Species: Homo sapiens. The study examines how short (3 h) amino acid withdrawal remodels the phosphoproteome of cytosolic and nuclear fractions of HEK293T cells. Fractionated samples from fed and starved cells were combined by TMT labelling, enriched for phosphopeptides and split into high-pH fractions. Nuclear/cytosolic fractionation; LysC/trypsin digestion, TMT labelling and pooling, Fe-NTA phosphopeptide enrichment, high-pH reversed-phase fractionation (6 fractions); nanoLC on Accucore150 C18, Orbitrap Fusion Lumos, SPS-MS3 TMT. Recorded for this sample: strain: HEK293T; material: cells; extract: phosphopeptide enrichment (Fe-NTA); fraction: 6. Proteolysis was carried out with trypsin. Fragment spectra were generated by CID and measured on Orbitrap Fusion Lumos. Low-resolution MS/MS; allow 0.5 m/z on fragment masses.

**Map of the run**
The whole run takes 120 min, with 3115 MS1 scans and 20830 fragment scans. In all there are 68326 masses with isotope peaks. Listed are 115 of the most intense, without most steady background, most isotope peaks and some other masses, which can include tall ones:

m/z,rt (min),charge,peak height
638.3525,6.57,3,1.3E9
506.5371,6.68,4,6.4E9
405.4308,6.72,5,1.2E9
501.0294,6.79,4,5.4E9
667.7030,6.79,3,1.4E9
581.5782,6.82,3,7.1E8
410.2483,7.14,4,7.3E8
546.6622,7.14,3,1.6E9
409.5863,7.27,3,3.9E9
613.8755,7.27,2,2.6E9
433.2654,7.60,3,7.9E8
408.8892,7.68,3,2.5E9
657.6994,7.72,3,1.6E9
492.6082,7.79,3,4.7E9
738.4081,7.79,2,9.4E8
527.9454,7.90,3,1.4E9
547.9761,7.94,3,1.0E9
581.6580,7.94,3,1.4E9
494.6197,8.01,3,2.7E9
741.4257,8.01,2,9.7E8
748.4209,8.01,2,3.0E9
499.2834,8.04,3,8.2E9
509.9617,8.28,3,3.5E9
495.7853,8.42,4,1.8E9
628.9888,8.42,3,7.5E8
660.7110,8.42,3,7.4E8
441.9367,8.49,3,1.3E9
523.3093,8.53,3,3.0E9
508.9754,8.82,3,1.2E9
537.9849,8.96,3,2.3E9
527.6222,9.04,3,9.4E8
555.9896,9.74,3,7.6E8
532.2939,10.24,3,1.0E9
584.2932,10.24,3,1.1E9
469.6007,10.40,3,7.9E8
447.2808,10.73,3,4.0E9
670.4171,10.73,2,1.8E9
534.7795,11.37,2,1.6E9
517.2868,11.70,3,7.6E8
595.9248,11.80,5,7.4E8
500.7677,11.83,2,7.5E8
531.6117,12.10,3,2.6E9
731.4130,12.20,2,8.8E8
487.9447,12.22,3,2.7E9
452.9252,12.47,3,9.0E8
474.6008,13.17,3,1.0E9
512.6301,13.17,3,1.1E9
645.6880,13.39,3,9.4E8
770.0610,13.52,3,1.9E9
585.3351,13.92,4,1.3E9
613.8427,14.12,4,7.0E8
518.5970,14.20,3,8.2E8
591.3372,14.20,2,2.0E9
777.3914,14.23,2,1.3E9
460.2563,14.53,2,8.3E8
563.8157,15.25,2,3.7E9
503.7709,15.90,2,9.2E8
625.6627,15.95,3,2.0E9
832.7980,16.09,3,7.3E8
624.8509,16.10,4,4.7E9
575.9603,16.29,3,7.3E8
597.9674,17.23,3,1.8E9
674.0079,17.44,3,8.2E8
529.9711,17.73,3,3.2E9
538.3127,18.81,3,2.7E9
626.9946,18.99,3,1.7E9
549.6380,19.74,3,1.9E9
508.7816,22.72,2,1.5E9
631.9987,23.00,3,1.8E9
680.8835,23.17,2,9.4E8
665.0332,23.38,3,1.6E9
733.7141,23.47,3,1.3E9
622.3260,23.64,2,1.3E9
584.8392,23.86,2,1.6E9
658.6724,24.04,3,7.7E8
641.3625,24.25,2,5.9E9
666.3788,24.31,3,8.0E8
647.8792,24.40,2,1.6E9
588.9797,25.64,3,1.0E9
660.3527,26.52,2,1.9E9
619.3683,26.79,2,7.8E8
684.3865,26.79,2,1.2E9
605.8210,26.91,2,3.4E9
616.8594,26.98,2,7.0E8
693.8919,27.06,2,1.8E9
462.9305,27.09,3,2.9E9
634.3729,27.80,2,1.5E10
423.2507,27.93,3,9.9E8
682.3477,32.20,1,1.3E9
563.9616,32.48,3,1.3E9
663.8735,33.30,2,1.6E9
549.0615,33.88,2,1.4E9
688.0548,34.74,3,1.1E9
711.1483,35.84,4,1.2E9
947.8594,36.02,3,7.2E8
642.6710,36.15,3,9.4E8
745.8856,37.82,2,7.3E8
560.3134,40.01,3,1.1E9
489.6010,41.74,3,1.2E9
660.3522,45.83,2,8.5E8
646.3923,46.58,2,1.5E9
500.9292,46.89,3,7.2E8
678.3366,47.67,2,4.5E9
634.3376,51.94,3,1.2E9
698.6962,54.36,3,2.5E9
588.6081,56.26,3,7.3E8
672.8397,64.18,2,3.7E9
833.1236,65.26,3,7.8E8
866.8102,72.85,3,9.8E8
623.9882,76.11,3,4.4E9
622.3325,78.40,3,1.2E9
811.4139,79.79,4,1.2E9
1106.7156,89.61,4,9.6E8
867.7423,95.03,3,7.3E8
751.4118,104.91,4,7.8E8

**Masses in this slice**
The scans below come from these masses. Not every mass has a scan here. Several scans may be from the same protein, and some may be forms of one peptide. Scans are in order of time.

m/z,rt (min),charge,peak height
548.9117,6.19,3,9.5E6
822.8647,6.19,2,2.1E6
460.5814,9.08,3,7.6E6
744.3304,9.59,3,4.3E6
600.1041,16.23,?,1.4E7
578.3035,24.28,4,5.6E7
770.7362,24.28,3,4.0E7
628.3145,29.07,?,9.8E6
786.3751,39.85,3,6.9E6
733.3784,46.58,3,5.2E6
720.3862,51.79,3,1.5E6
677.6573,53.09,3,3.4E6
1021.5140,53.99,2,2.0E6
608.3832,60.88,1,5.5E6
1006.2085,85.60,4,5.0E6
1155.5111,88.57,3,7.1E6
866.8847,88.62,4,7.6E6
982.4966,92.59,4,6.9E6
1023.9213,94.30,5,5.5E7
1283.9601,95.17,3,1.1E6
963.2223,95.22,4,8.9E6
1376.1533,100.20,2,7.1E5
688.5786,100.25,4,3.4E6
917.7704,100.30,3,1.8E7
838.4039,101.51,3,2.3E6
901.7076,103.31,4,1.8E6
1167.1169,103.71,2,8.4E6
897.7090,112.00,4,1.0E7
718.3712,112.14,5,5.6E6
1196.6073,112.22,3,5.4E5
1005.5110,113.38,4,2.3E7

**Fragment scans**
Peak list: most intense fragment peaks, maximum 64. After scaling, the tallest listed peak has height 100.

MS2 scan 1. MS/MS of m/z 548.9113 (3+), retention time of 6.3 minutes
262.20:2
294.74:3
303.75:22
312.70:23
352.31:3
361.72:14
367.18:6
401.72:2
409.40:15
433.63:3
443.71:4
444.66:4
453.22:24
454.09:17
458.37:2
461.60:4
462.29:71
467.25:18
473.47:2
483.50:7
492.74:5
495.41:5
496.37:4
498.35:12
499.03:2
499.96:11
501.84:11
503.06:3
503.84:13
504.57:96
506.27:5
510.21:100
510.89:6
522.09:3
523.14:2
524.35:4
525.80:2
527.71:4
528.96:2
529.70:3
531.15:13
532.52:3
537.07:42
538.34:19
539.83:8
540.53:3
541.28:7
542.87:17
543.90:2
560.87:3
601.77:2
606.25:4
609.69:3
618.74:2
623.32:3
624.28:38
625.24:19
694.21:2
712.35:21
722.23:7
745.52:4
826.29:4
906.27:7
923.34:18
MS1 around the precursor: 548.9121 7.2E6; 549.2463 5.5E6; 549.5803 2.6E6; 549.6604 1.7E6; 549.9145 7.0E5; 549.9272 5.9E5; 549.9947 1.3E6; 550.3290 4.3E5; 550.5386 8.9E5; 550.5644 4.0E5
Potential peptides:
#1 [TMT6plex]-HSST[Phospho]PNSSEFSR: 80%
#2 [TMT6plex]-HS[Phospho]STPNSSEFSR: 10%
#3 [TMT6plex]-HSS[Phospho]TPNSSEFSR: 5%
Fragment annotation under the best match: 262.20 = y2, 409.40 = y3, 538.34 = y4, 712.35 = y6, 826.29 = y7, 923.34 = y8, 462.29 = y8(2+), 367.18 = b1, 541.28 = b3, 722.23 = b4, 467.25 = b6(2+), 618.74 = b9(2+), 453.22 = y8-18(2+), 503.84 = y9-98(2+), 624.28 = b4-98, 312.70 = b4-98(2+), 461.60 = b7-98(2+), 501.84 = b7-18(2+), 542.87 = precursor-18(3+)

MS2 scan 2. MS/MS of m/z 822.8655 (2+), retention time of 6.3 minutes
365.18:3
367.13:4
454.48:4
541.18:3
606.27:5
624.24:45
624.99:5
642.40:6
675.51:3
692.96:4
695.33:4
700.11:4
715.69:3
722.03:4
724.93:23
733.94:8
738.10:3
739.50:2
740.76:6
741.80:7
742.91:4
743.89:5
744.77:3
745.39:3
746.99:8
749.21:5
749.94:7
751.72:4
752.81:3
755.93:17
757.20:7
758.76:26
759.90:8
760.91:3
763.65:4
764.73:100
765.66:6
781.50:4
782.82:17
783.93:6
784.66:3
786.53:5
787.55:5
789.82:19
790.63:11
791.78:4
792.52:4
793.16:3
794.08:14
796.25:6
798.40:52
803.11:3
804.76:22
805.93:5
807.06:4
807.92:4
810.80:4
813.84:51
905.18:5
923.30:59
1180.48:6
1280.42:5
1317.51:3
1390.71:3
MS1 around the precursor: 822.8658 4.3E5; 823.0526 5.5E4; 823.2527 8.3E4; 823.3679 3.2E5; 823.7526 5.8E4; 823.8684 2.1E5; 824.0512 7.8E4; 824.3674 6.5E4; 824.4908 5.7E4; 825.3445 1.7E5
Potential peptides:
#1 [TMT6plex]-HSST[Phospho]PNSSEFSR: 60%
#2 [TMT6plex]-HSSTPNS[Phospho]SEFSR: 15%
#3 [TMT6plex]-HSSTPNSS[Phospho]EFSR: 5%
#4 something else: 20%
Fragment annotation under the best match: 923.30 = y8, 367.13 = b1, 541.18 = b3, 695.33 = y6-17, 1180.48 = y11-98, 624.24 = b4-98, 813.84 = precursor-18(2+)

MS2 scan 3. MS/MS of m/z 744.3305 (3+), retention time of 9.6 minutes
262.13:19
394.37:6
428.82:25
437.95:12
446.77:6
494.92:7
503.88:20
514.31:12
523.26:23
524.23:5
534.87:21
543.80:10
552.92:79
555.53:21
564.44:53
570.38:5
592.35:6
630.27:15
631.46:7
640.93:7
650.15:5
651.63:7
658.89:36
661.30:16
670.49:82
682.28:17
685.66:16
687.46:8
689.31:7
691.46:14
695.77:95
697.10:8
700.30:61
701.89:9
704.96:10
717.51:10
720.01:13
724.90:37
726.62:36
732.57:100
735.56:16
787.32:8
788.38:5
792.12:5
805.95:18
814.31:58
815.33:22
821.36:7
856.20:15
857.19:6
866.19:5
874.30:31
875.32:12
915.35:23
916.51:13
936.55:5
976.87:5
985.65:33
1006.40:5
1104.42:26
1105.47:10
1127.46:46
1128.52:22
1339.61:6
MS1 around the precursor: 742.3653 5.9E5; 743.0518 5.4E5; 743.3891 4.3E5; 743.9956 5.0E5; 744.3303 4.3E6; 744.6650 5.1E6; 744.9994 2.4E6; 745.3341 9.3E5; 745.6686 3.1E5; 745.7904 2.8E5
Potential peptides:
#1 [TMT6plex]-SHS[Phospho]PSSPDPDTPSPVGDSR: 60%
#2 [TMT6plex]-SHSPSS[Phospho]PDPDTPSPVGDSR: 25%
#3 [TMT6plex]-SHSPS[Phospho]SPDPDTPSPVGDSR: 5%
Fragment annotation under the best match: 262.13 = y2, 630.27 = y6, 814.31 = y8, 915.35 = y9, 1127.46 = y11, 564.44 = y11(2+), 1339.61 = y13, 670.49 = y13(2+), 805.95 = y16(2+), 1104.42 = b8, 552.92 = b8(2+), 658.89 = b10(2+), 985.65 = b17(2+), 661.30 = y13-18(2+), 704.96 = y14-18(2+), 523.26 = b3-98, 787.32 = b5-18, 874.30 = b6-18, 1006.40 = b8-98, 503.88 = b8-98(2+), 592.35 = b9-18(2+), 936.55 = b17-98(2+), 524.23 = b3-98 13C, 631.46 = y6 13C, 788.38 = b5-18 13C, 815.33 = y8 13C, 875.32 = b6-18 13C, 916.51 = y9 13C, 1105.47 = b8 13C, 1128.52 = y11 13C

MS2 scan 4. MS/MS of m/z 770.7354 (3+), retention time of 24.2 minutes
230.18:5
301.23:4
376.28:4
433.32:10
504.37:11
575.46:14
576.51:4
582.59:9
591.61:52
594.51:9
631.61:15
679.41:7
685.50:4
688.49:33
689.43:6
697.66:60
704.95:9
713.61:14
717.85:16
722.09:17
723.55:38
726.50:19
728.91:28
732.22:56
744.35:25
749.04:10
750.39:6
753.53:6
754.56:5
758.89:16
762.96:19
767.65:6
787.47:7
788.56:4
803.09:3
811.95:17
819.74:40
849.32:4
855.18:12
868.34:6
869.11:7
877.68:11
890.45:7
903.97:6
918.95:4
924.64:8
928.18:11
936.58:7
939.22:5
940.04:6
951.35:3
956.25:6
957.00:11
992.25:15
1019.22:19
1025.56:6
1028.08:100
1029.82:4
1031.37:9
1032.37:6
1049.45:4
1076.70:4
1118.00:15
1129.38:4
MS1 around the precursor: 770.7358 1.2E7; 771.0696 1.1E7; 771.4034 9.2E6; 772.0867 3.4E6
Potential peptides:
#1 [TMT6plex]-AGTGYAS[Phospho]PDRTHVLAAGK[TMT6plex]: 99%
Fragment annotation: 376.28 = y1, 433.32 = y2, 504.37 = y3, 575.46 = y4, 688.49 = y5, 787.47 = y6, 924.64 = y7, 1025.56 = y8, 591.61 = y9(2+), 697.66 = y11(2+), 301.23 = b1, 679.41 = b5, 750.39 = b6, 1129.38 = b9, 811.95 = b13(2+), 868.34 = b14(2+), 903.97 = b15(2+), 582.59 = y9-18(2+), 767.65 = y13-98(2+), 877.68 = y15-98(2+), 928.18 = y16-98(2+), 1031.37 = b9-98, 594.51 = b10-98(2+), 713.61 = b12-98(2+), 819.74 = b14-98(2+), 855.18 = b15-98(2+), 890.45 = b16-98(2+), 918.95 = b17-98(2+), 576.51 = y4 13C, 689.43 = y5 13C, 788.56 = y6 13C, 1032.37 = b9-98 13C

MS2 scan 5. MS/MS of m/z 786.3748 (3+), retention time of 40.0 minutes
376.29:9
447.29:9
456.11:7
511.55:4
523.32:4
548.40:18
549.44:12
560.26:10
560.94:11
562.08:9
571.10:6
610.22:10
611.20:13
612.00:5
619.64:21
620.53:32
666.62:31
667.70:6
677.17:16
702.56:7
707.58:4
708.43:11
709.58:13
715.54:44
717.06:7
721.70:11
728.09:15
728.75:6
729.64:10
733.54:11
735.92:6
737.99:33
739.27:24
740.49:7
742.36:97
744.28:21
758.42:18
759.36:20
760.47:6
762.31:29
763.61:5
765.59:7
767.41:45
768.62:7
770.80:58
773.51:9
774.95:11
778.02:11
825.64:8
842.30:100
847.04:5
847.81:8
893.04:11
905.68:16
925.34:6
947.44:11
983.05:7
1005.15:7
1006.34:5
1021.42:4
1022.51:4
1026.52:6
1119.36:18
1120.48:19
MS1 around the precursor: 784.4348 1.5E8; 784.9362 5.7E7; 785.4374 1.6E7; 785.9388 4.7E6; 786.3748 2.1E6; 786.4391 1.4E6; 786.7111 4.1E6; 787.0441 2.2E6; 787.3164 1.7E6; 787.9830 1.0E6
Potential peptides:
#1 [TMT6plex]-SHSS[Phospho]PSLNPDTS[Phospho]PITAK[TMT6plex]: 45%
#2 [TMT6plex]-S[Phospho]HSSPSLNPDTS[Phospho]PITAK[TMT6plex]: 20%
#3 [TMT6plex]-SHS[Phospho]SPSLNPDTS[Phospho]PITAK[TMT6plex]: 20%
#4 [TMT6plex]-SHSSPS[Phospho]LNPDTS[Phospho]PITAK[TMT6plex]: 10%
Fragment annotation under the best match: 376.29 = y1, 447.29 = y2, 548.40 = y3, 758.42 = y5, 925.34 = y6, 1026.52 = y7, 677.17 = y10(2+), 733.54 = y11(2+), 825.64 = y13(2+), 1119.36 = b8, 666.62 = b10(2+), 717.06 = b11(2+), 905.68 = b14(2+), 728.09 = y12-98(2+), 523.32 = b3-18, 610.22 = b4-98, 511.55 = b8-98(2+), 560.26 = b8(2+) or b9-98(2+)

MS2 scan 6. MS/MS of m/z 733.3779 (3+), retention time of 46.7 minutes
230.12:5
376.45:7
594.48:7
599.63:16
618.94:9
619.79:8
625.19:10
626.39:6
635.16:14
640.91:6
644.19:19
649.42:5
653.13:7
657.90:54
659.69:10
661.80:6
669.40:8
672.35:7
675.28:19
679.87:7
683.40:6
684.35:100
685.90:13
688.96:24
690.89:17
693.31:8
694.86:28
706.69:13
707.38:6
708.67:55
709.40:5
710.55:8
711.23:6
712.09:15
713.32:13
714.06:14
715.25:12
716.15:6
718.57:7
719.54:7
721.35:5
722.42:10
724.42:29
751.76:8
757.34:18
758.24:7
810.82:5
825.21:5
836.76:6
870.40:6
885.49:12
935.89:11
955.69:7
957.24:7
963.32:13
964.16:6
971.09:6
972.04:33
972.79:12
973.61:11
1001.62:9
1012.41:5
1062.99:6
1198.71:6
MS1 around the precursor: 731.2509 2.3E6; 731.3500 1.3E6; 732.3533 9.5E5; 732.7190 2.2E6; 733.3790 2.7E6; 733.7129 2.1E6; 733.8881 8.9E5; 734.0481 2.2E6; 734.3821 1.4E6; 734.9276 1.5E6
Potential peptides:
#1 [TMT6plex]-TNQAILSQLYQS[Phospho]PNRR: 90%
Fragment annotation: 709.40 = y5, 721.35 = y11(2+), 644.19 = b4, 757.34 = b5, 870.40 = b6, 1198.71 = b9, 885.49 = b14-98(2+) or y15-98(2+), 758.24 = b5 13C

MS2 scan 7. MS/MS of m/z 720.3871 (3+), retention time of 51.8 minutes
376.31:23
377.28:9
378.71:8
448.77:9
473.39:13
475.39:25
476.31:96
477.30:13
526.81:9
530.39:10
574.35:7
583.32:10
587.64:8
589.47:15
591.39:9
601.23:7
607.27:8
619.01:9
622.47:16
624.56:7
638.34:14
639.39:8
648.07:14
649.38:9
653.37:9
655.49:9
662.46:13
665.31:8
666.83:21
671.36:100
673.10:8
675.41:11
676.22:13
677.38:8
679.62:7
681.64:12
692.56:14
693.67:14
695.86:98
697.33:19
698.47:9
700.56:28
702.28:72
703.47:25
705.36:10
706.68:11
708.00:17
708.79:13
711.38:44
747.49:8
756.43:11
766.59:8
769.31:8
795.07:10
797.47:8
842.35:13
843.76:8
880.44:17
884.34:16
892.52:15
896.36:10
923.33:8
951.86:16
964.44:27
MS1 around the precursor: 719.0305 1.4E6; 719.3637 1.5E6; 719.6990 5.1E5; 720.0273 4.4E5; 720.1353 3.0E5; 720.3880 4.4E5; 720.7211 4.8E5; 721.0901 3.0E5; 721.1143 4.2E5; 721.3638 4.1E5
Potential peptides:
#1 [TMT6plex]-LGSAPAASPALAS[Phospho]PEGPK[TMT6plex]: 99%
Fragment annotation: 376.31 = y1, 473.39 = y2, 530.39 = y3, 756.43 = y5, 378.71 = y5(2+), 923.33 = y6, 638.34 = y10(2+), 880.44 = y16(2+), 655.49 = b5, 797.47 = b7, 526.81 = b10(2+), 583.32 = b11(2+), 619.01 = b12(2+), 702.28 = b13(2+), 892.52 = b17(2+), 574.35 = b11-18(2+), 653.37 = b13-98(2+), 766.59 = b15-98(2+), 795.07 = b16-98(2+)

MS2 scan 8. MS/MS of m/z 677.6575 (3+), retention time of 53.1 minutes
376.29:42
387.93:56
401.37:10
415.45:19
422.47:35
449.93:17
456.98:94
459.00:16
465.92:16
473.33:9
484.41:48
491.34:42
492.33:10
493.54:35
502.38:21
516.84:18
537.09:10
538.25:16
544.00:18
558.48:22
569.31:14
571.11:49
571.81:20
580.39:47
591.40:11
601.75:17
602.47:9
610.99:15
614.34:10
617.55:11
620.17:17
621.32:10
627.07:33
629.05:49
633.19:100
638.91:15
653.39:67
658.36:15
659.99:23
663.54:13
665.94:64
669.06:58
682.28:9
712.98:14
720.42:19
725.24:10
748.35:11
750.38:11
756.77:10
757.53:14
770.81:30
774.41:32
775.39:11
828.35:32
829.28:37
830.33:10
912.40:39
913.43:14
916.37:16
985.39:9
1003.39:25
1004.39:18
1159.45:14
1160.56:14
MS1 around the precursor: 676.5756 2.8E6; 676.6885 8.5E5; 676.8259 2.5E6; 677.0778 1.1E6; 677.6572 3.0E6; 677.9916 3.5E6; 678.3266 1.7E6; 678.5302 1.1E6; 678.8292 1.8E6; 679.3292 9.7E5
Potential peptides:
#1 [TMT6plex]-HSDLFSSSS[Phospho]PWDK[TMT6plex]: 80%
#2 [TMT6plex]-HSDLFSSS[Phospho]SPWDK[TMT6plex]: 15%
Fragment annotation under the best match: 376.29 = y1, 491.34 = y2, 774.41 = y4, 387.93 = y4(2+), 558.48 = y7(2+), 601.75 = y8(2+), 569.31 = b3, 682.28 = b4, 829.28 = b5, 415.45 = b5(2+), 916.37 = b6, 459.00 = b6(2+), 1003.39 = b7, 502.38 = b7(2+), 770.81 = b11(2+), 828.35 = b12(2+), 473.33 = y2-18, 465.92 = y6-98(2+), 449.93 = b6-18(2+), 1159.45 = b9-98, 580.39 = b9-98(2+), 629.05 = b10-98(2+) or b9(2+), 492.33 = y2 13C, 775.39 = y4 13C, 830.33 = b5 13C, 1004.39 = b7 13C

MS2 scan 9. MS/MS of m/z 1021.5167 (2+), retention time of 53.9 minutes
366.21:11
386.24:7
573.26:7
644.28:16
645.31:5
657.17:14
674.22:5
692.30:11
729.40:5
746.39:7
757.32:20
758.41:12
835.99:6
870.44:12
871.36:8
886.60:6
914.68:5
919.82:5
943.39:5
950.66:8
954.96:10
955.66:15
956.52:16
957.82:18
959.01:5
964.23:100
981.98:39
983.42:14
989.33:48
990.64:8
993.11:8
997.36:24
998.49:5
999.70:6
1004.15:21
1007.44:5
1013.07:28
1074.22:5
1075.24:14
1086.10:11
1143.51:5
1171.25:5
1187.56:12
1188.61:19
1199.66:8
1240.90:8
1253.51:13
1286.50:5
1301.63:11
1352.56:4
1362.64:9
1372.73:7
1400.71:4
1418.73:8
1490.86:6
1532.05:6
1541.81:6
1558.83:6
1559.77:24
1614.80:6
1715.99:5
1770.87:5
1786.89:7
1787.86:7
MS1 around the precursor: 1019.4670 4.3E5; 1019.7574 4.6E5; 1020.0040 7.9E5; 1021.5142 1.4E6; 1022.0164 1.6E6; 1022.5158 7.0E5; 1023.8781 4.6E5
Relative to scan 6, the neutral mass is about 156.09 Da lighter. The peaks in common include scan 6's b4, b5 and b6.
Potential peptides:
#1 [TMT6plex]-TNQAILSQLYQS[Phospho]PNR: 85%
#2 something else: 15%
Fragment annotation: 386.24 = y3, 573.26 = b3, 644.28 = b4, 757.32 = b5, 870.44 = b6, 957.82 = b7, 746.39 = y6-98, 1187.56 = y10-98, 1558.83 = b12-98, 729.40 = a5, 645.31 = b4 13C, 758.41 = b5 13C, 871.36 = b6 13C, 959.01 = b7 13C

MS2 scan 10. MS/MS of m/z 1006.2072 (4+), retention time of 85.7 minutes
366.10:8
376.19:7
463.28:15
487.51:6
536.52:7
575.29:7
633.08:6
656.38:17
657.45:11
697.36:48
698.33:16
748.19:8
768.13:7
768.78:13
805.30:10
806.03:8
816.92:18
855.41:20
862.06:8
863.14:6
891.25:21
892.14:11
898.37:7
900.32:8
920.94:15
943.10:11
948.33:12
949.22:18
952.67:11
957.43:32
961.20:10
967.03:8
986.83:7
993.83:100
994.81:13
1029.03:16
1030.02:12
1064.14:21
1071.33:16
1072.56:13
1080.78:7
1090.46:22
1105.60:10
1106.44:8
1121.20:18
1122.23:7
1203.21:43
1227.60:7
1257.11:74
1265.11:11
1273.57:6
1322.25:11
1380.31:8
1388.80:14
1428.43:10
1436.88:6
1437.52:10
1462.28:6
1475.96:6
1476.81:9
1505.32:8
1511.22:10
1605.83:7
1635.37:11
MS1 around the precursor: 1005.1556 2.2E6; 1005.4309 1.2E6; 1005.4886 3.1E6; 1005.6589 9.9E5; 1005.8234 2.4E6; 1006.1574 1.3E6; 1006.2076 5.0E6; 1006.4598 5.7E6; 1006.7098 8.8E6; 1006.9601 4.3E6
Potential peptides:
#1 [TMT6plex]-K[TMT6plex]S[Phospho]PYGPPPTGLFDDDDGDDDDDFFSAPHSK[TMT6plex]: 95%
Fragment annotation: 376.19 = y1, 463.28 = y2, 697.36 = y4, 855.41 = y6, 575.29 = y8(2+), 805.30 = y12(2+), 949.22 = y15(2+), 1064.14 = y17(2+), 1475.96 = y25(2+), 1090.46 = y28(3+), 1071.33 = b5, 1121.20 = b16(2+), 1322.25 = b20(2+), 1437.52 = b22(2+), 656.38 = b2-98, 487.51 = b5-98(2+), 957.43 = b14-98(2+), 1273.57 = b20-98(2+), 1605.83 = a11, 891.25 = b12(2+) or y14(2+), 698.33 = y4 13C

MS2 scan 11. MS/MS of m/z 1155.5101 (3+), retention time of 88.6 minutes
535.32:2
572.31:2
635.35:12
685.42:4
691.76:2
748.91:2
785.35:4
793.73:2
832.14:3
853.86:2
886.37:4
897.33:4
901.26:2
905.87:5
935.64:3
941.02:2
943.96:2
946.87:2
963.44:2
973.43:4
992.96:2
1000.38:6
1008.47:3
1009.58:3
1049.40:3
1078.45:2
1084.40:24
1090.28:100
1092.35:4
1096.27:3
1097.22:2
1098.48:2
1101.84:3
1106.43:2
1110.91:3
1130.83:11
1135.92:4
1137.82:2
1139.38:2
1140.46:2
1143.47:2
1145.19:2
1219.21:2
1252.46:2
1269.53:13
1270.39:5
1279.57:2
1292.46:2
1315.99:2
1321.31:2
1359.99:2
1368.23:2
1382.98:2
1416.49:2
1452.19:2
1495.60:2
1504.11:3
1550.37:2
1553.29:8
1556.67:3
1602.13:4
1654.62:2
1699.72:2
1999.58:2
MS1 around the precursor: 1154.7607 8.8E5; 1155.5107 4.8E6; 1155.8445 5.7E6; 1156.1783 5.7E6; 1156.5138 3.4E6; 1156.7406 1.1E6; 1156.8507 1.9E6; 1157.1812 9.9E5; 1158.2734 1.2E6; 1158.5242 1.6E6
Potential peptides:
#1 [TMT6plex]-ASALLFS[Phospho]S[Phospho]DEEDQWNIPASQTHLASDSR: 98%
Fragment annotation: 785.35 = y7, 886.37 = y8, 1269.53 = y12, 635.35 = y12(2+), 691.76 = y13(2+), 905.87 = y16(2+), 1092.35 = y19(2+), 1504.11 = y25(2+), 572.31 = b4, 685.42 = b5, 1654.62 = b12, 1602.13 = b26(2+), 1084.40 = y10-17, 1556.67 = b12-98, 1049.40 = b16-98(2+), 1452.19 = b24-98(2+), 1553.29 = b26-98(2+), 1270.39 = y12 13C

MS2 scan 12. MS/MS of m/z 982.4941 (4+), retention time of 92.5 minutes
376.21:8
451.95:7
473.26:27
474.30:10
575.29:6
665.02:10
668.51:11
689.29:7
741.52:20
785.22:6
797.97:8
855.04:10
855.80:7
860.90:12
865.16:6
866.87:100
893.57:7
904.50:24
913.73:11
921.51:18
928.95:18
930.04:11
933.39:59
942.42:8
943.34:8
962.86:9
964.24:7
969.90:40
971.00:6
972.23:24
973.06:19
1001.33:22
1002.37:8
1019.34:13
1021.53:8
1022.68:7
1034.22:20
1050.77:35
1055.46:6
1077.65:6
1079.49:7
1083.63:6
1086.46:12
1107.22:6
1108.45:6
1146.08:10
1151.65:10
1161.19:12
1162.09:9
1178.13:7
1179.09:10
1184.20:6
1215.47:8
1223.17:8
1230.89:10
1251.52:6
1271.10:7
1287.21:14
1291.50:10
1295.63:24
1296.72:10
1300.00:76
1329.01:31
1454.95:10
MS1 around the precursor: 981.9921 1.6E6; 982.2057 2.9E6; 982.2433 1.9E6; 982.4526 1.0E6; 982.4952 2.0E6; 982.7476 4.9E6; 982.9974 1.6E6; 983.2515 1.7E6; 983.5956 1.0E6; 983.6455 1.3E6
Potential peptides:
#1 [TMT6plex]-SHGLES[Phospho]VPVLPGSGEAGVSFDLPAQADTLHSANK[TMT6plex] picked at isotope +1: 55%
#2 [TMT6plex]-S[Phospho]HGLESVPVLPGSGEAGVSFDLPAQADTLHSANK[TMT6plex] picked at isotope +1: 40%
Fragment annotation under the best match: 376.21 = y1, 741.52 = y12(2+), 797.97 = y13(2+), 928.95 = y15(2+), 1050.77 = y18(2+), 1086.46 = y19(2+), 1179.09 = y21(2+), 1251.52 = y23(2+), 1300.00 = y24(2+), 866.87 = y24(3+), 904.50 = y25(3+), 969.90 = y27(3+), 1019.34 = b7, 1215.47 = b9, 942.42 = b17(2+), 473.26 = y2-17, 1295.63 = y10-18, 921.51 = b7-98, 1001.33 = b7-18, 865.16 = b16-98(2+), 893.57 = b17-98(2+), 933.39 = b17-18(2+), 943.34 = b18-98(2+), 474.30 = y2-17 13C, 1002.37 = b7-18 13C, 1296.72 = y10-18 13C

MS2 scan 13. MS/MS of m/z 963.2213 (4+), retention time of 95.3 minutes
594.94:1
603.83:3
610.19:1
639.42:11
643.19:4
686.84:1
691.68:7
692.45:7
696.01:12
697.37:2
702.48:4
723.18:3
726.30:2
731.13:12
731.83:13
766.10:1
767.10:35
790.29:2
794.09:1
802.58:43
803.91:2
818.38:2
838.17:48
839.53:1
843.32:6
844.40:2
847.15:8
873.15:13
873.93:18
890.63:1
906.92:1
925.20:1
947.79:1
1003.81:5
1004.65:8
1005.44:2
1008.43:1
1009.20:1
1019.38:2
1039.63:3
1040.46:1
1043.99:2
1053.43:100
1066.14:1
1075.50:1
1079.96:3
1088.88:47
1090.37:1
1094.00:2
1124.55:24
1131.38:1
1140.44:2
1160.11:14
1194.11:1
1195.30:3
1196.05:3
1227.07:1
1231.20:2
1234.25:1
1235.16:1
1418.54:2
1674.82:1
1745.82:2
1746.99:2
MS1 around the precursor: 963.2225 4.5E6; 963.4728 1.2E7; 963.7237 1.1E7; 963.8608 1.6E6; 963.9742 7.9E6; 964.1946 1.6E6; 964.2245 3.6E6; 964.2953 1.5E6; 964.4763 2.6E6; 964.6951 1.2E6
Potential peptides:
#1 [TMT6plex]-AASGEDSTEEALAAAAAPWEGGPVPGVDRS[Phospho]PFAK[TMT6plex]: 90%
Fragment annotation: 818.38 = y13(2+), 1004.65 = y16(2+), 1053.43 = y17(2+), 702.48 = y17(3+), 1088.88 = y18(2+), 1124.55 = y19(2+), 1195.30 = y21(2+), 603.83 = b10(2+), 639.42 = b11(2+), 696.01 = b12(2+), 731.83 = b13(2+), 767.10 = b14(2+), 802.58 = b15(2+), 838.17 = b16(2+), 1745.82 = b17, 873.15 = b17(2+), 1039.63 = y18-98(2+), 1746.99 = b17 13C

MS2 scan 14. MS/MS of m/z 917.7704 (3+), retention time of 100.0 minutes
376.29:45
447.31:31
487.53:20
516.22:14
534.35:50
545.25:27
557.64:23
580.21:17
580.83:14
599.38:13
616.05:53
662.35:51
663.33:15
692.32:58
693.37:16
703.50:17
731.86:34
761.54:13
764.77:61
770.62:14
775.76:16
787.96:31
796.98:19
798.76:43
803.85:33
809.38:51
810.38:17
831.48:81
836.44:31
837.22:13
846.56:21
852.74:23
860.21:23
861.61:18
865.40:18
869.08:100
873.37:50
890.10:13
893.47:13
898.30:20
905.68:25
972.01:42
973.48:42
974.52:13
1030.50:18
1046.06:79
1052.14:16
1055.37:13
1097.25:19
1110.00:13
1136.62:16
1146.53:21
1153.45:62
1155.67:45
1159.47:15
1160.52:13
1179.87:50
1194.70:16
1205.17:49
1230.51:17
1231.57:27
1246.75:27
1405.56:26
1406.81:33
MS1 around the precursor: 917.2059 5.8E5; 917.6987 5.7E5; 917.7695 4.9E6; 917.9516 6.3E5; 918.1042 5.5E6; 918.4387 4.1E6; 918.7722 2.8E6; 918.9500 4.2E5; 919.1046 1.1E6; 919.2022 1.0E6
Potential peptides:
#1 [TMT6plex]-SPMFPALGEASS[Phospho]DDDLFQSAK[TMT6plex]: 65%
#2 [TMT6plex]-SPMFPALGEAS[Phospho]SDDDLFQSAK[TMT6plex]: 35%
Fragment annotation under the best match: 376.29 = y1, 447.31 = y2, 534.35 = y3, 662.35 = y4, 809.38 = y5, 761.54 = y11(2+), 796.98 = y12(2+), 861.61 = y13(2+), 890.10 = y14(2+), 545.25 = b3, 692.32 = b4, 973.48 = b7, 1159.47 = b9, 1230.51 = b10, 616.05 = b10(2+), 972.01 = b16(2+), 1153.45 = b19(2+), 516.22 = y3-18 or b8(2+), 1030.50 = b8 or y17(2+), 663.33 = y4 13C, 693.37 = b4 13C, 810.38 = y5 13C, 974.52 = b7 13C, 1160.52 = b9 13C

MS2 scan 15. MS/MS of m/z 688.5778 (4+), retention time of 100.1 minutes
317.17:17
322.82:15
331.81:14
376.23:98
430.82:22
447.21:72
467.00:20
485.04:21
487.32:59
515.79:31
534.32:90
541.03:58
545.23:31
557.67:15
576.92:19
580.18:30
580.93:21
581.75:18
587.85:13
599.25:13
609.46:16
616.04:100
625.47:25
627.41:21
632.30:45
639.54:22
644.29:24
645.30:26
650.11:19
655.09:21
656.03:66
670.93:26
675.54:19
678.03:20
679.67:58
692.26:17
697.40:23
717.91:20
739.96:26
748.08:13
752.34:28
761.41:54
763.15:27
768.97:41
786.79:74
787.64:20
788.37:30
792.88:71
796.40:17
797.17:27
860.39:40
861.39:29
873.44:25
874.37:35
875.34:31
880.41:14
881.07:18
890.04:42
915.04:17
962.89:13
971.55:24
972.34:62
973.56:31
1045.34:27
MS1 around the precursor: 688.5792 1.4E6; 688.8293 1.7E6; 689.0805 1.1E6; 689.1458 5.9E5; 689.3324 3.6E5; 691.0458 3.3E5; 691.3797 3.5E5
Potential peptides:
#1 [TMT6plex]-SPMFPALGEASS[Phospho]DDDLFQSAK[TMT6plex]: 55%
#2 [TMT6plex]-SPMFPALGEAS[Phospho]SDDDLFQSAK[TMT6plex]: 40%
Fragment annotation under the best match: 376.23 = y1, 447.21 = y2, 534.32 = y3, 331.81 = y4(2+), 576.92 = y8(2+), 717.91 = y10(2+), 761.41 = y11(2+), 890.04 = y14(2+), 317.17 = b1, 545.23 = b3, 692.26 = b4, 860.39 = b6, 616.04 = b10(2+), 972.34 = b16(2+), 1045.34 = b17(2+), 645.30 = y4-17, 962.89 = b16-18(2+)

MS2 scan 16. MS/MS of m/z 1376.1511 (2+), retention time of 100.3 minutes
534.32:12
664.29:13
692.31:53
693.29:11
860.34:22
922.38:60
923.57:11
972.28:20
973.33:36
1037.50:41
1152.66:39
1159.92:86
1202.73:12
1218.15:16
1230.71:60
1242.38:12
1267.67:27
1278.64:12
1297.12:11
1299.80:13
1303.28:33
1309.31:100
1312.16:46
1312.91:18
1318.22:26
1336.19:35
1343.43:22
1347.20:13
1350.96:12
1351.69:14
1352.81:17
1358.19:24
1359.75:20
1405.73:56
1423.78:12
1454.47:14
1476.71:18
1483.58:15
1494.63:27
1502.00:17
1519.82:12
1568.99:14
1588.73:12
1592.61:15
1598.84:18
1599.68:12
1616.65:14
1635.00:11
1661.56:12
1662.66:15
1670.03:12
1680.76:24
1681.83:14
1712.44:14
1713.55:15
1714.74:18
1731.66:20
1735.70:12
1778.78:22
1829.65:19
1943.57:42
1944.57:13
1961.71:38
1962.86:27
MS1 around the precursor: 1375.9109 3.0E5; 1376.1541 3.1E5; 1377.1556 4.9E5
Potential peptides:
#1 [TMT6plex]-SPMFPALGEASS[Phospho]DDDLFQSAK[TMT6plex]: 70%
#2 [TMT6plex]-SPMFPALGEAS[Phospho]SDDDLFQSAK[TMT6plex]: 25%
Fragment annotation under the best match: 534.32 = y3, 922.38 = y6, 1037.50 = y7, 1152.66 = y8, 1267.67 = y9, 1592.61 = y12, 1778.78 = y14, 1218.15 = y20(2+), 692.31 = b4, 860.34 = b6, 973.33 = b7, 1230.71 = b10, 1714.74 = b14, 1829.65 = b15, 1423.78 = y11-98, 1494.63 = y12-98, 1680.76 = y14-98, 1961.71 = y17-98, 1616.65 = b14-98, 1731.66 = b15-98, 664.29 = a4, 693.29 = b4 13C, 923.57 = y6 13C, 1681.83 = y14-98 13C

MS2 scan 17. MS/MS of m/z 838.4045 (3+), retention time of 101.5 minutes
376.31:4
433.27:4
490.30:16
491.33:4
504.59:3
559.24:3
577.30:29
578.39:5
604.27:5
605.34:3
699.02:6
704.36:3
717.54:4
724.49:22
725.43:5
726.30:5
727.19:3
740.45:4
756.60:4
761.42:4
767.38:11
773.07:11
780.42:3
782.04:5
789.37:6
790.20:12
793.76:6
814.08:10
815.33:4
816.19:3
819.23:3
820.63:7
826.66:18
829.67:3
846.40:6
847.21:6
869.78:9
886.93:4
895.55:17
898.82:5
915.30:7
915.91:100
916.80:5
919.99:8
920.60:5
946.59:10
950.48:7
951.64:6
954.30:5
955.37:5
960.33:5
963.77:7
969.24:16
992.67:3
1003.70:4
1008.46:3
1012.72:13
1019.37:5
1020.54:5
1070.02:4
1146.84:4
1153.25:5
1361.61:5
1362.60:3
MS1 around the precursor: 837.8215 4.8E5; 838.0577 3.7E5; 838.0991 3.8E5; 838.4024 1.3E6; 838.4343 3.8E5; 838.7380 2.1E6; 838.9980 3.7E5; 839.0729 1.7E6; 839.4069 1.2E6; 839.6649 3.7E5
Potential peptides:
#1 [TMT6plex]-LTDEDFS[Phospho]PFGSGGGLFSGGK[TMT6plex]: 95%
Fragment annotation: 376.31 = y1, 433.27 = y2, 490.30 = y3, 577.30 = y4, 724.49 = y5, 1008.46 = y9, 699.02 = y13(2+), 950.48 = b6, 1361.61 = b9, 895.55 = b15(2+), 1012.72 = b17(2+), 704.36 = b11-98(2+), 773.07 = b12-18(2+), 761.42 = b13-98(2+), 790.20 = b14-98(2+), 846.40 = b15-98(2+), 919.99 = b16-98(2+), 1020.54 = b19-98(2+), 969.24 = b16(2+) or y17-18(2+), 491.33 = y3 13C, 578.39 = y4 13C, 725.43 = y5 13C, 1362.60 = b9 13C

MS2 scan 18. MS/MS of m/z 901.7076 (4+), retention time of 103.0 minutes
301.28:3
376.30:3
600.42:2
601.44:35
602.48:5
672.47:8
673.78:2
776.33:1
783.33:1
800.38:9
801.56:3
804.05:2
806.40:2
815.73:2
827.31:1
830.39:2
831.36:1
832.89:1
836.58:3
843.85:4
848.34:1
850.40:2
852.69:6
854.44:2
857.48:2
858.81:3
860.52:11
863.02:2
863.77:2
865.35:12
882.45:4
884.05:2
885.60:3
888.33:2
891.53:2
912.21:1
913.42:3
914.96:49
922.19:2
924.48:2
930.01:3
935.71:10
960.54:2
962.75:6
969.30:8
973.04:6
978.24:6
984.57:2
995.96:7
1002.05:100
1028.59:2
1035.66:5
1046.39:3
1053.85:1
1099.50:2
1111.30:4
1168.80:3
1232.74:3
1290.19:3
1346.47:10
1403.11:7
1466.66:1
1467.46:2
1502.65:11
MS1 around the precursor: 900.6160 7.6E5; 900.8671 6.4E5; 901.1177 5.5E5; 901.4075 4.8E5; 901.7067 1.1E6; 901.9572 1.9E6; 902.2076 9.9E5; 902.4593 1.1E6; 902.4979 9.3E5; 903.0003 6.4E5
Potential peptides:
#1 [TMT6plex]-TVLS[Phospho]LFDEEEDK[TMT6plex]M[Oxidation]EDQNIIQAPQK[TMT6plex]: 75%
#2 [TMT6plex]-T[Phospho]VLSLFDEEEDK[TMT6plex]M[Oxidation]EDQNIIQAPQK[TMT6plex]: 15%
Fragment annotation under the best match: 376.30 = y1, 601.44 = y3, 301.28 = y3(2+), 672.47 = y4, 800.38 = y5, 973.04 = b12(2+), 1111.30 = b14(2+), 1168.80 = b15(2+), 1232.74 = b16(2+), 1346.47 = b18(2+), 1502.65 = b21(2+), 602.48 = y3 13C, 801.56 = y5 13C

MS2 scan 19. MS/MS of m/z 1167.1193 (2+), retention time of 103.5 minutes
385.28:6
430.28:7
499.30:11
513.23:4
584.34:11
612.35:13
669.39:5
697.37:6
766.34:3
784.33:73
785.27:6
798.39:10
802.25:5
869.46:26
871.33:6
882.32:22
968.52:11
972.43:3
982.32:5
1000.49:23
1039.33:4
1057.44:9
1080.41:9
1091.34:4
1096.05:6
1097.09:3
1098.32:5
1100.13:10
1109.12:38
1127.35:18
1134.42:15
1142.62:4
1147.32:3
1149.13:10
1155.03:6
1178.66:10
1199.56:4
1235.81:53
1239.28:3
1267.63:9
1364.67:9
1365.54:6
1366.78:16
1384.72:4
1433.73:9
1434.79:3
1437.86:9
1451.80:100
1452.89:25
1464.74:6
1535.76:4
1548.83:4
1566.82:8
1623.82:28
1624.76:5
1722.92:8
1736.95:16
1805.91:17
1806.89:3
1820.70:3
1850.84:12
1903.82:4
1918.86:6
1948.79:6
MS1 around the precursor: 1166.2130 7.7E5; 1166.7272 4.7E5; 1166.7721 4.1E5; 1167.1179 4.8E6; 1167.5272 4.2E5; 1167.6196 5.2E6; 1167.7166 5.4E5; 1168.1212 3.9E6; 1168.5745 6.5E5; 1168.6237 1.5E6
Potential peptides:
#1 [TMT6plex]-SIS[Phospho]LGDSEGPIVATLAQPLR: 80%
#2 [TMT6plex]-S[Phospho]ISLGDSEGPIVATLAQPLR: 15%
Fragment annotation under the best match: 385.28 = y3, 513.23 = y4, 584.34 = y5, 697.37 = y6, 798.39 = y7, 869.46 = y8, 968.52 = y9, 1178.66 = y11, 1235.81 = y12, 1364.67 = y13, 1451.80 = y14, 1566.82 = y15, 1623.82 = y16, 1736.95 = y17, 1903.82 = y18, 430.28 = b2, 882.32 = b6, 1098.32 = b8, 1464.74 = b12, 1535.76 = b13, 1948.79 = b17, 1433.73 = y14-18, 1548.83 = y15-18, 1805.91 = y18-98, 1918.86 = y19-98, 499.30 = b3-98, 612.35 = b4-98, 669.39 = b5-98, 871.33 = b7-98, 1000.49 = b8-98, 1080.41 = b8-18, 1057.44 = b9-98, 1267.63 = b11-98, 1366.78 = b12-98, 1437.86 = b13-98, 1722.92 = b16-98, 1850.84 = b17-98, 1127.35 = a9, 784.33 = b6-98 or y15(2+), 1452.89 = y14 13C, 1624.76 = y16 13C, 1806.89 = y18-98 13C

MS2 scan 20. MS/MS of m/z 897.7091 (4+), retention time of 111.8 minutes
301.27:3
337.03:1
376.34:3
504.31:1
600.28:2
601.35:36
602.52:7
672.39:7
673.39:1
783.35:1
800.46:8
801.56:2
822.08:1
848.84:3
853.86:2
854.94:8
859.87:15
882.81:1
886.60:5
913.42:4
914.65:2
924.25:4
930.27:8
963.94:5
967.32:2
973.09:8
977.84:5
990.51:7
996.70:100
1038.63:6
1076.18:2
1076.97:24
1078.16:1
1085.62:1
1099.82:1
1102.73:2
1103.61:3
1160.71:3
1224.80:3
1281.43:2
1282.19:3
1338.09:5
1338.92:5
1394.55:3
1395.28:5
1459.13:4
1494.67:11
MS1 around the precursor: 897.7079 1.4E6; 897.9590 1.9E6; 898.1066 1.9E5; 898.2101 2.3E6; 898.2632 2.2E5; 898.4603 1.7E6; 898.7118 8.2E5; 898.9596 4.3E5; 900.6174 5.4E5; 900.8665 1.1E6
Potential peptides:
#1 [TMT6plex]-TVLS[Phospho]LFDEEEDK[TMT6plex]MEDQNIIQAPQK[TMT6plex]: 80%
#2 [TMT6plex]-T[Phospho]VLSLFDEEEDK[TMT6plex]MEDQNIIQAPQK[TMT6plex]: 15%
Fragment annotation under the best match: 376.34 = y1, 504.31 = y2, 601.35 = y3, 301.27 = y3(2+), 672.39 = y4, 800.46 = y5, 913.42 = y6, 973.09 = b12(2+), 1038.63 = b13(2+), 1160.71 = b15(2+), 1224.80 = b16(2+), 1338.09 = b18(2+), 1394.55 = b19(2+), 1459.13 = b20(2+), 996.70 = b21(3+), 924.25 = b12-98(2+), 963.94 = b12-18(2+), 859.87 = b18-98(3+), 1494.67 = b21(2+) or y11-18, 602.52 = y3 13C, 673.39 = y4 13C, 801.56 = y5 13C

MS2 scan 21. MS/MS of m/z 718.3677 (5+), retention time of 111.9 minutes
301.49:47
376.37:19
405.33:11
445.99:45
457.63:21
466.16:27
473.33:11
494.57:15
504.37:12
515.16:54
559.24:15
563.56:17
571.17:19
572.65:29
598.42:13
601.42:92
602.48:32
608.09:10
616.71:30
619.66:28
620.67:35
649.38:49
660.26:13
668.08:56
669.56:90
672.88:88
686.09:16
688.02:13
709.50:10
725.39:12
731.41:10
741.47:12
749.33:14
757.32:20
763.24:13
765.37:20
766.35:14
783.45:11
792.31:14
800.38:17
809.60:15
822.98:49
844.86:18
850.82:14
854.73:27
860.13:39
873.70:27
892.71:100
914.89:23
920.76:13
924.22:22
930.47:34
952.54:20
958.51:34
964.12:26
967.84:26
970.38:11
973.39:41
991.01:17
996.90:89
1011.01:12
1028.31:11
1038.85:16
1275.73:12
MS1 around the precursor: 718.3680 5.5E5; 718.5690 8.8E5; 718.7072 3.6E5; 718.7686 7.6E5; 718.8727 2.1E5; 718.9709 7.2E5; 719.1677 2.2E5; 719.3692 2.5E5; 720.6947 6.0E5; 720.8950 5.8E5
Potential peptides:
#1 [TMT6plex]-TVLS[Phospho]LFDEEEDK[TMT6plex]MEDQNIIQAPQK[TMT6plex]: 70%
#2 [TMT6plex]-T[Phospho]VLSLFDEEEDK[TMT6plex]MEDQNIIQAPQK[TMT6plex]: 25%
Fragment annotation under the best match: 376.37 = y1, 504.37 = y2, 601.42 = y3, 301.49 = y3(2+), 800.38 = y5, 571.17 = y8(2+), 668.08 = y13(3+), 749.33 = y15(3+), 792.31 = y16(3+), 873.70 = y18(3+), 970.38 = b6, 973.39 = b12(2+), 1038.85 = b13(2+), 783.45 = y5-17, 725.39 = b5-98, 952.54 = b6-18, 924.22 = b12-98(2+), 602.48 = y3 13C

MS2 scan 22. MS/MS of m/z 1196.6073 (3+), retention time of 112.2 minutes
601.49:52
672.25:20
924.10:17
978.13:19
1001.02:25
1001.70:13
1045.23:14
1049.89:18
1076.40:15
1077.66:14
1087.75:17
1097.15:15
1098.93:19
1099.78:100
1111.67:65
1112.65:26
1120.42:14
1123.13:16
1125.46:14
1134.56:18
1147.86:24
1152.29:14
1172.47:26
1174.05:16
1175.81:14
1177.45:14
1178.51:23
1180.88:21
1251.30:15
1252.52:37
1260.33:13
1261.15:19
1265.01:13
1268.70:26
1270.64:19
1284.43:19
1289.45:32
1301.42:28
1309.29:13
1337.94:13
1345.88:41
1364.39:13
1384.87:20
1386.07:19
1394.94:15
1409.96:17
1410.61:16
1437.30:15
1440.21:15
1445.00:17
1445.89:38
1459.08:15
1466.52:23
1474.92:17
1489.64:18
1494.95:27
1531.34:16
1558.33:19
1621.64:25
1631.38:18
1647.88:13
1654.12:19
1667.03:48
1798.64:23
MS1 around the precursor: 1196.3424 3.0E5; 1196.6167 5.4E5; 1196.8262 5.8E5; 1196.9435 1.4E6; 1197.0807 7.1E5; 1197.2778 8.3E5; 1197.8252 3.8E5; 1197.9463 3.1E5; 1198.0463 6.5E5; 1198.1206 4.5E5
Potential peptides: unassigned

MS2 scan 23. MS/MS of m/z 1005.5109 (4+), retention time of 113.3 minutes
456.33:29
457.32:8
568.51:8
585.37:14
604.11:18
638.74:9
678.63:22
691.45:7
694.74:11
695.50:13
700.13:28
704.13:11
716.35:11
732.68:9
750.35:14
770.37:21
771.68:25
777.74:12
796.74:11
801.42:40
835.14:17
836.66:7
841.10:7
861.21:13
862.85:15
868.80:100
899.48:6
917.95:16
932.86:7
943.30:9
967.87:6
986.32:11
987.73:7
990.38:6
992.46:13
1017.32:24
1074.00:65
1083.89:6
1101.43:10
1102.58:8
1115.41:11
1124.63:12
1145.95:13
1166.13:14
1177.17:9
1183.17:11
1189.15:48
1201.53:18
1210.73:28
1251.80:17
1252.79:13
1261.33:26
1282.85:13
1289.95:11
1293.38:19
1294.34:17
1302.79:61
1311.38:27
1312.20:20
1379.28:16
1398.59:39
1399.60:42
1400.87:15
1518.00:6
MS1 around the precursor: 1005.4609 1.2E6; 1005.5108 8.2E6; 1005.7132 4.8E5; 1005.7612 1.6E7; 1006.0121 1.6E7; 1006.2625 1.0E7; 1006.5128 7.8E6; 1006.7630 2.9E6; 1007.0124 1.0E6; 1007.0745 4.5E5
Potential peptides:
#1 [TMT6plex]-RPSSVGELAS[Phospho]LGQELQAITTATTPSLDSEGQEPALR: 65%
#2 [TMT6plex]-RPSS[Phospho]VGELASLGQELQAITTATTPSLDSEGQEPALR: 15%
#3 [TMT6plex]-RPS[Phospho]SVGELASLGQELQAITTATTPSLDSEGQEPALR: 10%
Fragment annotation under the best match: 456.33 = y4, 585.37 = y5, 770.37 = y7, 899.48 = y8, 986.32 = y9, 1101.43 = y10, 1398.59 = y13, 750.35 = y14(2+), 836.66 = y16(2+), 704.13 = b11(2+), 861.21 = b14(2+), 1074.00 = b18(2+), 1311.38 = b23(2+), 868.80 = b15-98(2+), 932.86 = b16-98(2+), 967.87 = b17-98(2+), 1251.80 = b22-18(2+), 457.32 = y4 13C, 1102.58 = y10 13C, 1399.60 = y13 13C

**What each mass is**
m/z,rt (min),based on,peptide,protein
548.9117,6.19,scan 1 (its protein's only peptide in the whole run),[TMT6plex]-HSST[Phospho]PNSSEFSR (site uncertain),SREK1IP1 (rests on one peptide)
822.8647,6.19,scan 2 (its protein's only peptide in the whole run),[TMT6plex]-HSST[Phospho]PNSSEFSR (site uncertain),SREK1IP1 (rests on one peptide)
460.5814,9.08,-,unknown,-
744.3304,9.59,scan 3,[TMT6plex]-SHS[Phospho]PSSPDPDTPSPVGDSR (site uncertain),STIM1
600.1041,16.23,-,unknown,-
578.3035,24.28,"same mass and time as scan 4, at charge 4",[TMT6plex]-AGTGYAS[Phospho]PDRTHVLAAGK[TMT6plex],WDR62
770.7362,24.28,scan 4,[TMT6plex]-AGTGYAS[Phospho]PDRTHVLAAGK[TMT6plex],WDR62
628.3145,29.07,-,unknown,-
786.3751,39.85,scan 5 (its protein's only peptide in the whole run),[TMT6plex]-SHSS[Phospho]PSLNPDTS[Phospho]PITAK[TMT6plex] (site uncertain),PSD3 (rests on one peptide)
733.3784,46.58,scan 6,[TMT6plex]-TNQAILSQLYQS[Phospho]PNRR,ELAVL2
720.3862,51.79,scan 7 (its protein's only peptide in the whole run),[TMT6plex]-LGSAPAASPALAS[Phospho]PEGPK[TMT6plex],CCDC9B (rests on one peptide)
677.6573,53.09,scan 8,[TMT6plex]-HSDLFSSSS[Phospho]PWDK[TMT6plex] (site uncertain),WASHC2A (or a close relative)
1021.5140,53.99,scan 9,[TMT6plex]-TNQAILSQLYQS[Phospho]PNR,ELAVL2
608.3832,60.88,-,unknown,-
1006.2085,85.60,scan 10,[TMT6plex]-K[TMT6plex]S[Phospho]PYGPPPTGLFDDDDGDDDDDFFSAPHSK[TMT6plex],WASHC2A (or a close relative)
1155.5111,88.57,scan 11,[TMT6plex]-ASALLFS[Phospho]S[Phospho]DEEDQWNIPASQTHLASDSR,WASHC2A (or a close relative)
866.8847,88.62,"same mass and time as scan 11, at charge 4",[TMT6plex]-ASALLFS[Phospho]S[Phospho]DEEDQWNIPASQTHLASDSR,WASHC2A (or a close relative)
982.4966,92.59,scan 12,[TMT6plex]-SHGLES[Phospho]VPVLPGSGEAGVSFDLPAQADTLHSANK[TMT6plex] picked at isotope +1 (site uncertain),WASHC2A (or a close relative)
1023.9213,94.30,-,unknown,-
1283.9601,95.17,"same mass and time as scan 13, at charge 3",[TMT6plex]-AASGEDSTEEALAAAAAPWEGGPVPGVDRS[Phospho]PFAK[TMT6plex],WASHC2A
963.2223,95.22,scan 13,[TMT6plex]-AASGEDSTEEALAAAAAPWEGGPVPGVDRS[Phospho]PFAK[TMT6plex],WASHC2A
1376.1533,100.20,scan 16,[TMT6plex]-SPMFPALGEASS[Phospho]DDDLFQSAK[TMT6plex] (site uncertain),WASHC2A (or a close relative)
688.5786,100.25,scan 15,[TMT6plex]-SPMFPALGEASS[Phospho]DDDLFQSAK[TMT6plex] (site uncertain),WASHC2A (or a close relative)
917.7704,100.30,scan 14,[TMT6plex]-SPMFPALGEASS[Phospho]DDDLFQSAK[TMT6plex] (site uncertain),WASHC2A (or a close relative)
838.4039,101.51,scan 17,[TMT6plex]-LTDEDFS[Phospho]PFGSGGGLFSGGK[TMT6plex],WASHC2A (or a close relative)
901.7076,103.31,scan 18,[TMT6plex]-TVLS[Phospho]LFDEEEDK[TMT6plex]M[Oxidation]EDQNIIQAPQK[TMT6plex] (site uncertain),WASHC2A (or a close relative)
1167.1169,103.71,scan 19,[TMT6plex]-SIS[Phospho]LGDSEGPIVATLAQPLR (site uncertain),WDR62
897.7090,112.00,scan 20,[TMT6plex]-TVLS[Phospho]LFDEEEDK[TMT6plex]MEDQNIIQAPQK[TMT6plex] (site uncertain),WASHC2A (or a close relative)
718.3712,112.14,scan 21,[TMT6plex]-TVLS[Phospho]LFDEEEDK[TMT6plex]MEDQNIIQAPQK[TMT6plex] (site uncertain),WASHC2A (or a close relative)
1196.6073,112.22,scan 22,unknown,-
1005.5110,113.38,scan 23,[TMT6plex]-RPSSVGELAS[Phospho]LGQELQAITTATTPSLDSEGQEPALR (site uncertain),WDR62

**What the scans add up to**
- Scans 4, 19 and 23: 3 peptides of WD repeat-containing protein 62 (WDR62, O43379). These scans cover residues 1138-1155 and 1226-1281 of its 1518 residues.
- Scans 6 and 9: 2 peptides of ELAV-like protein 2 (ELAVL2, Q12926). These scans cover residues 210-225 of its 359 residues.
- Scans 8, 10, 11, 12, 13, 14, 15, 16, 17, 18, 20 and 21: 8 peptides of WASH complex subunit 2A (WASHC2A, Q641Q2). These scans cover residues 346-365, 440-469, 613-640, 779-791, 799-822, 996-1029, 1085-1118 and 1169-1189 of its 1341 residues. 7 of the peptides could also come from a close relative.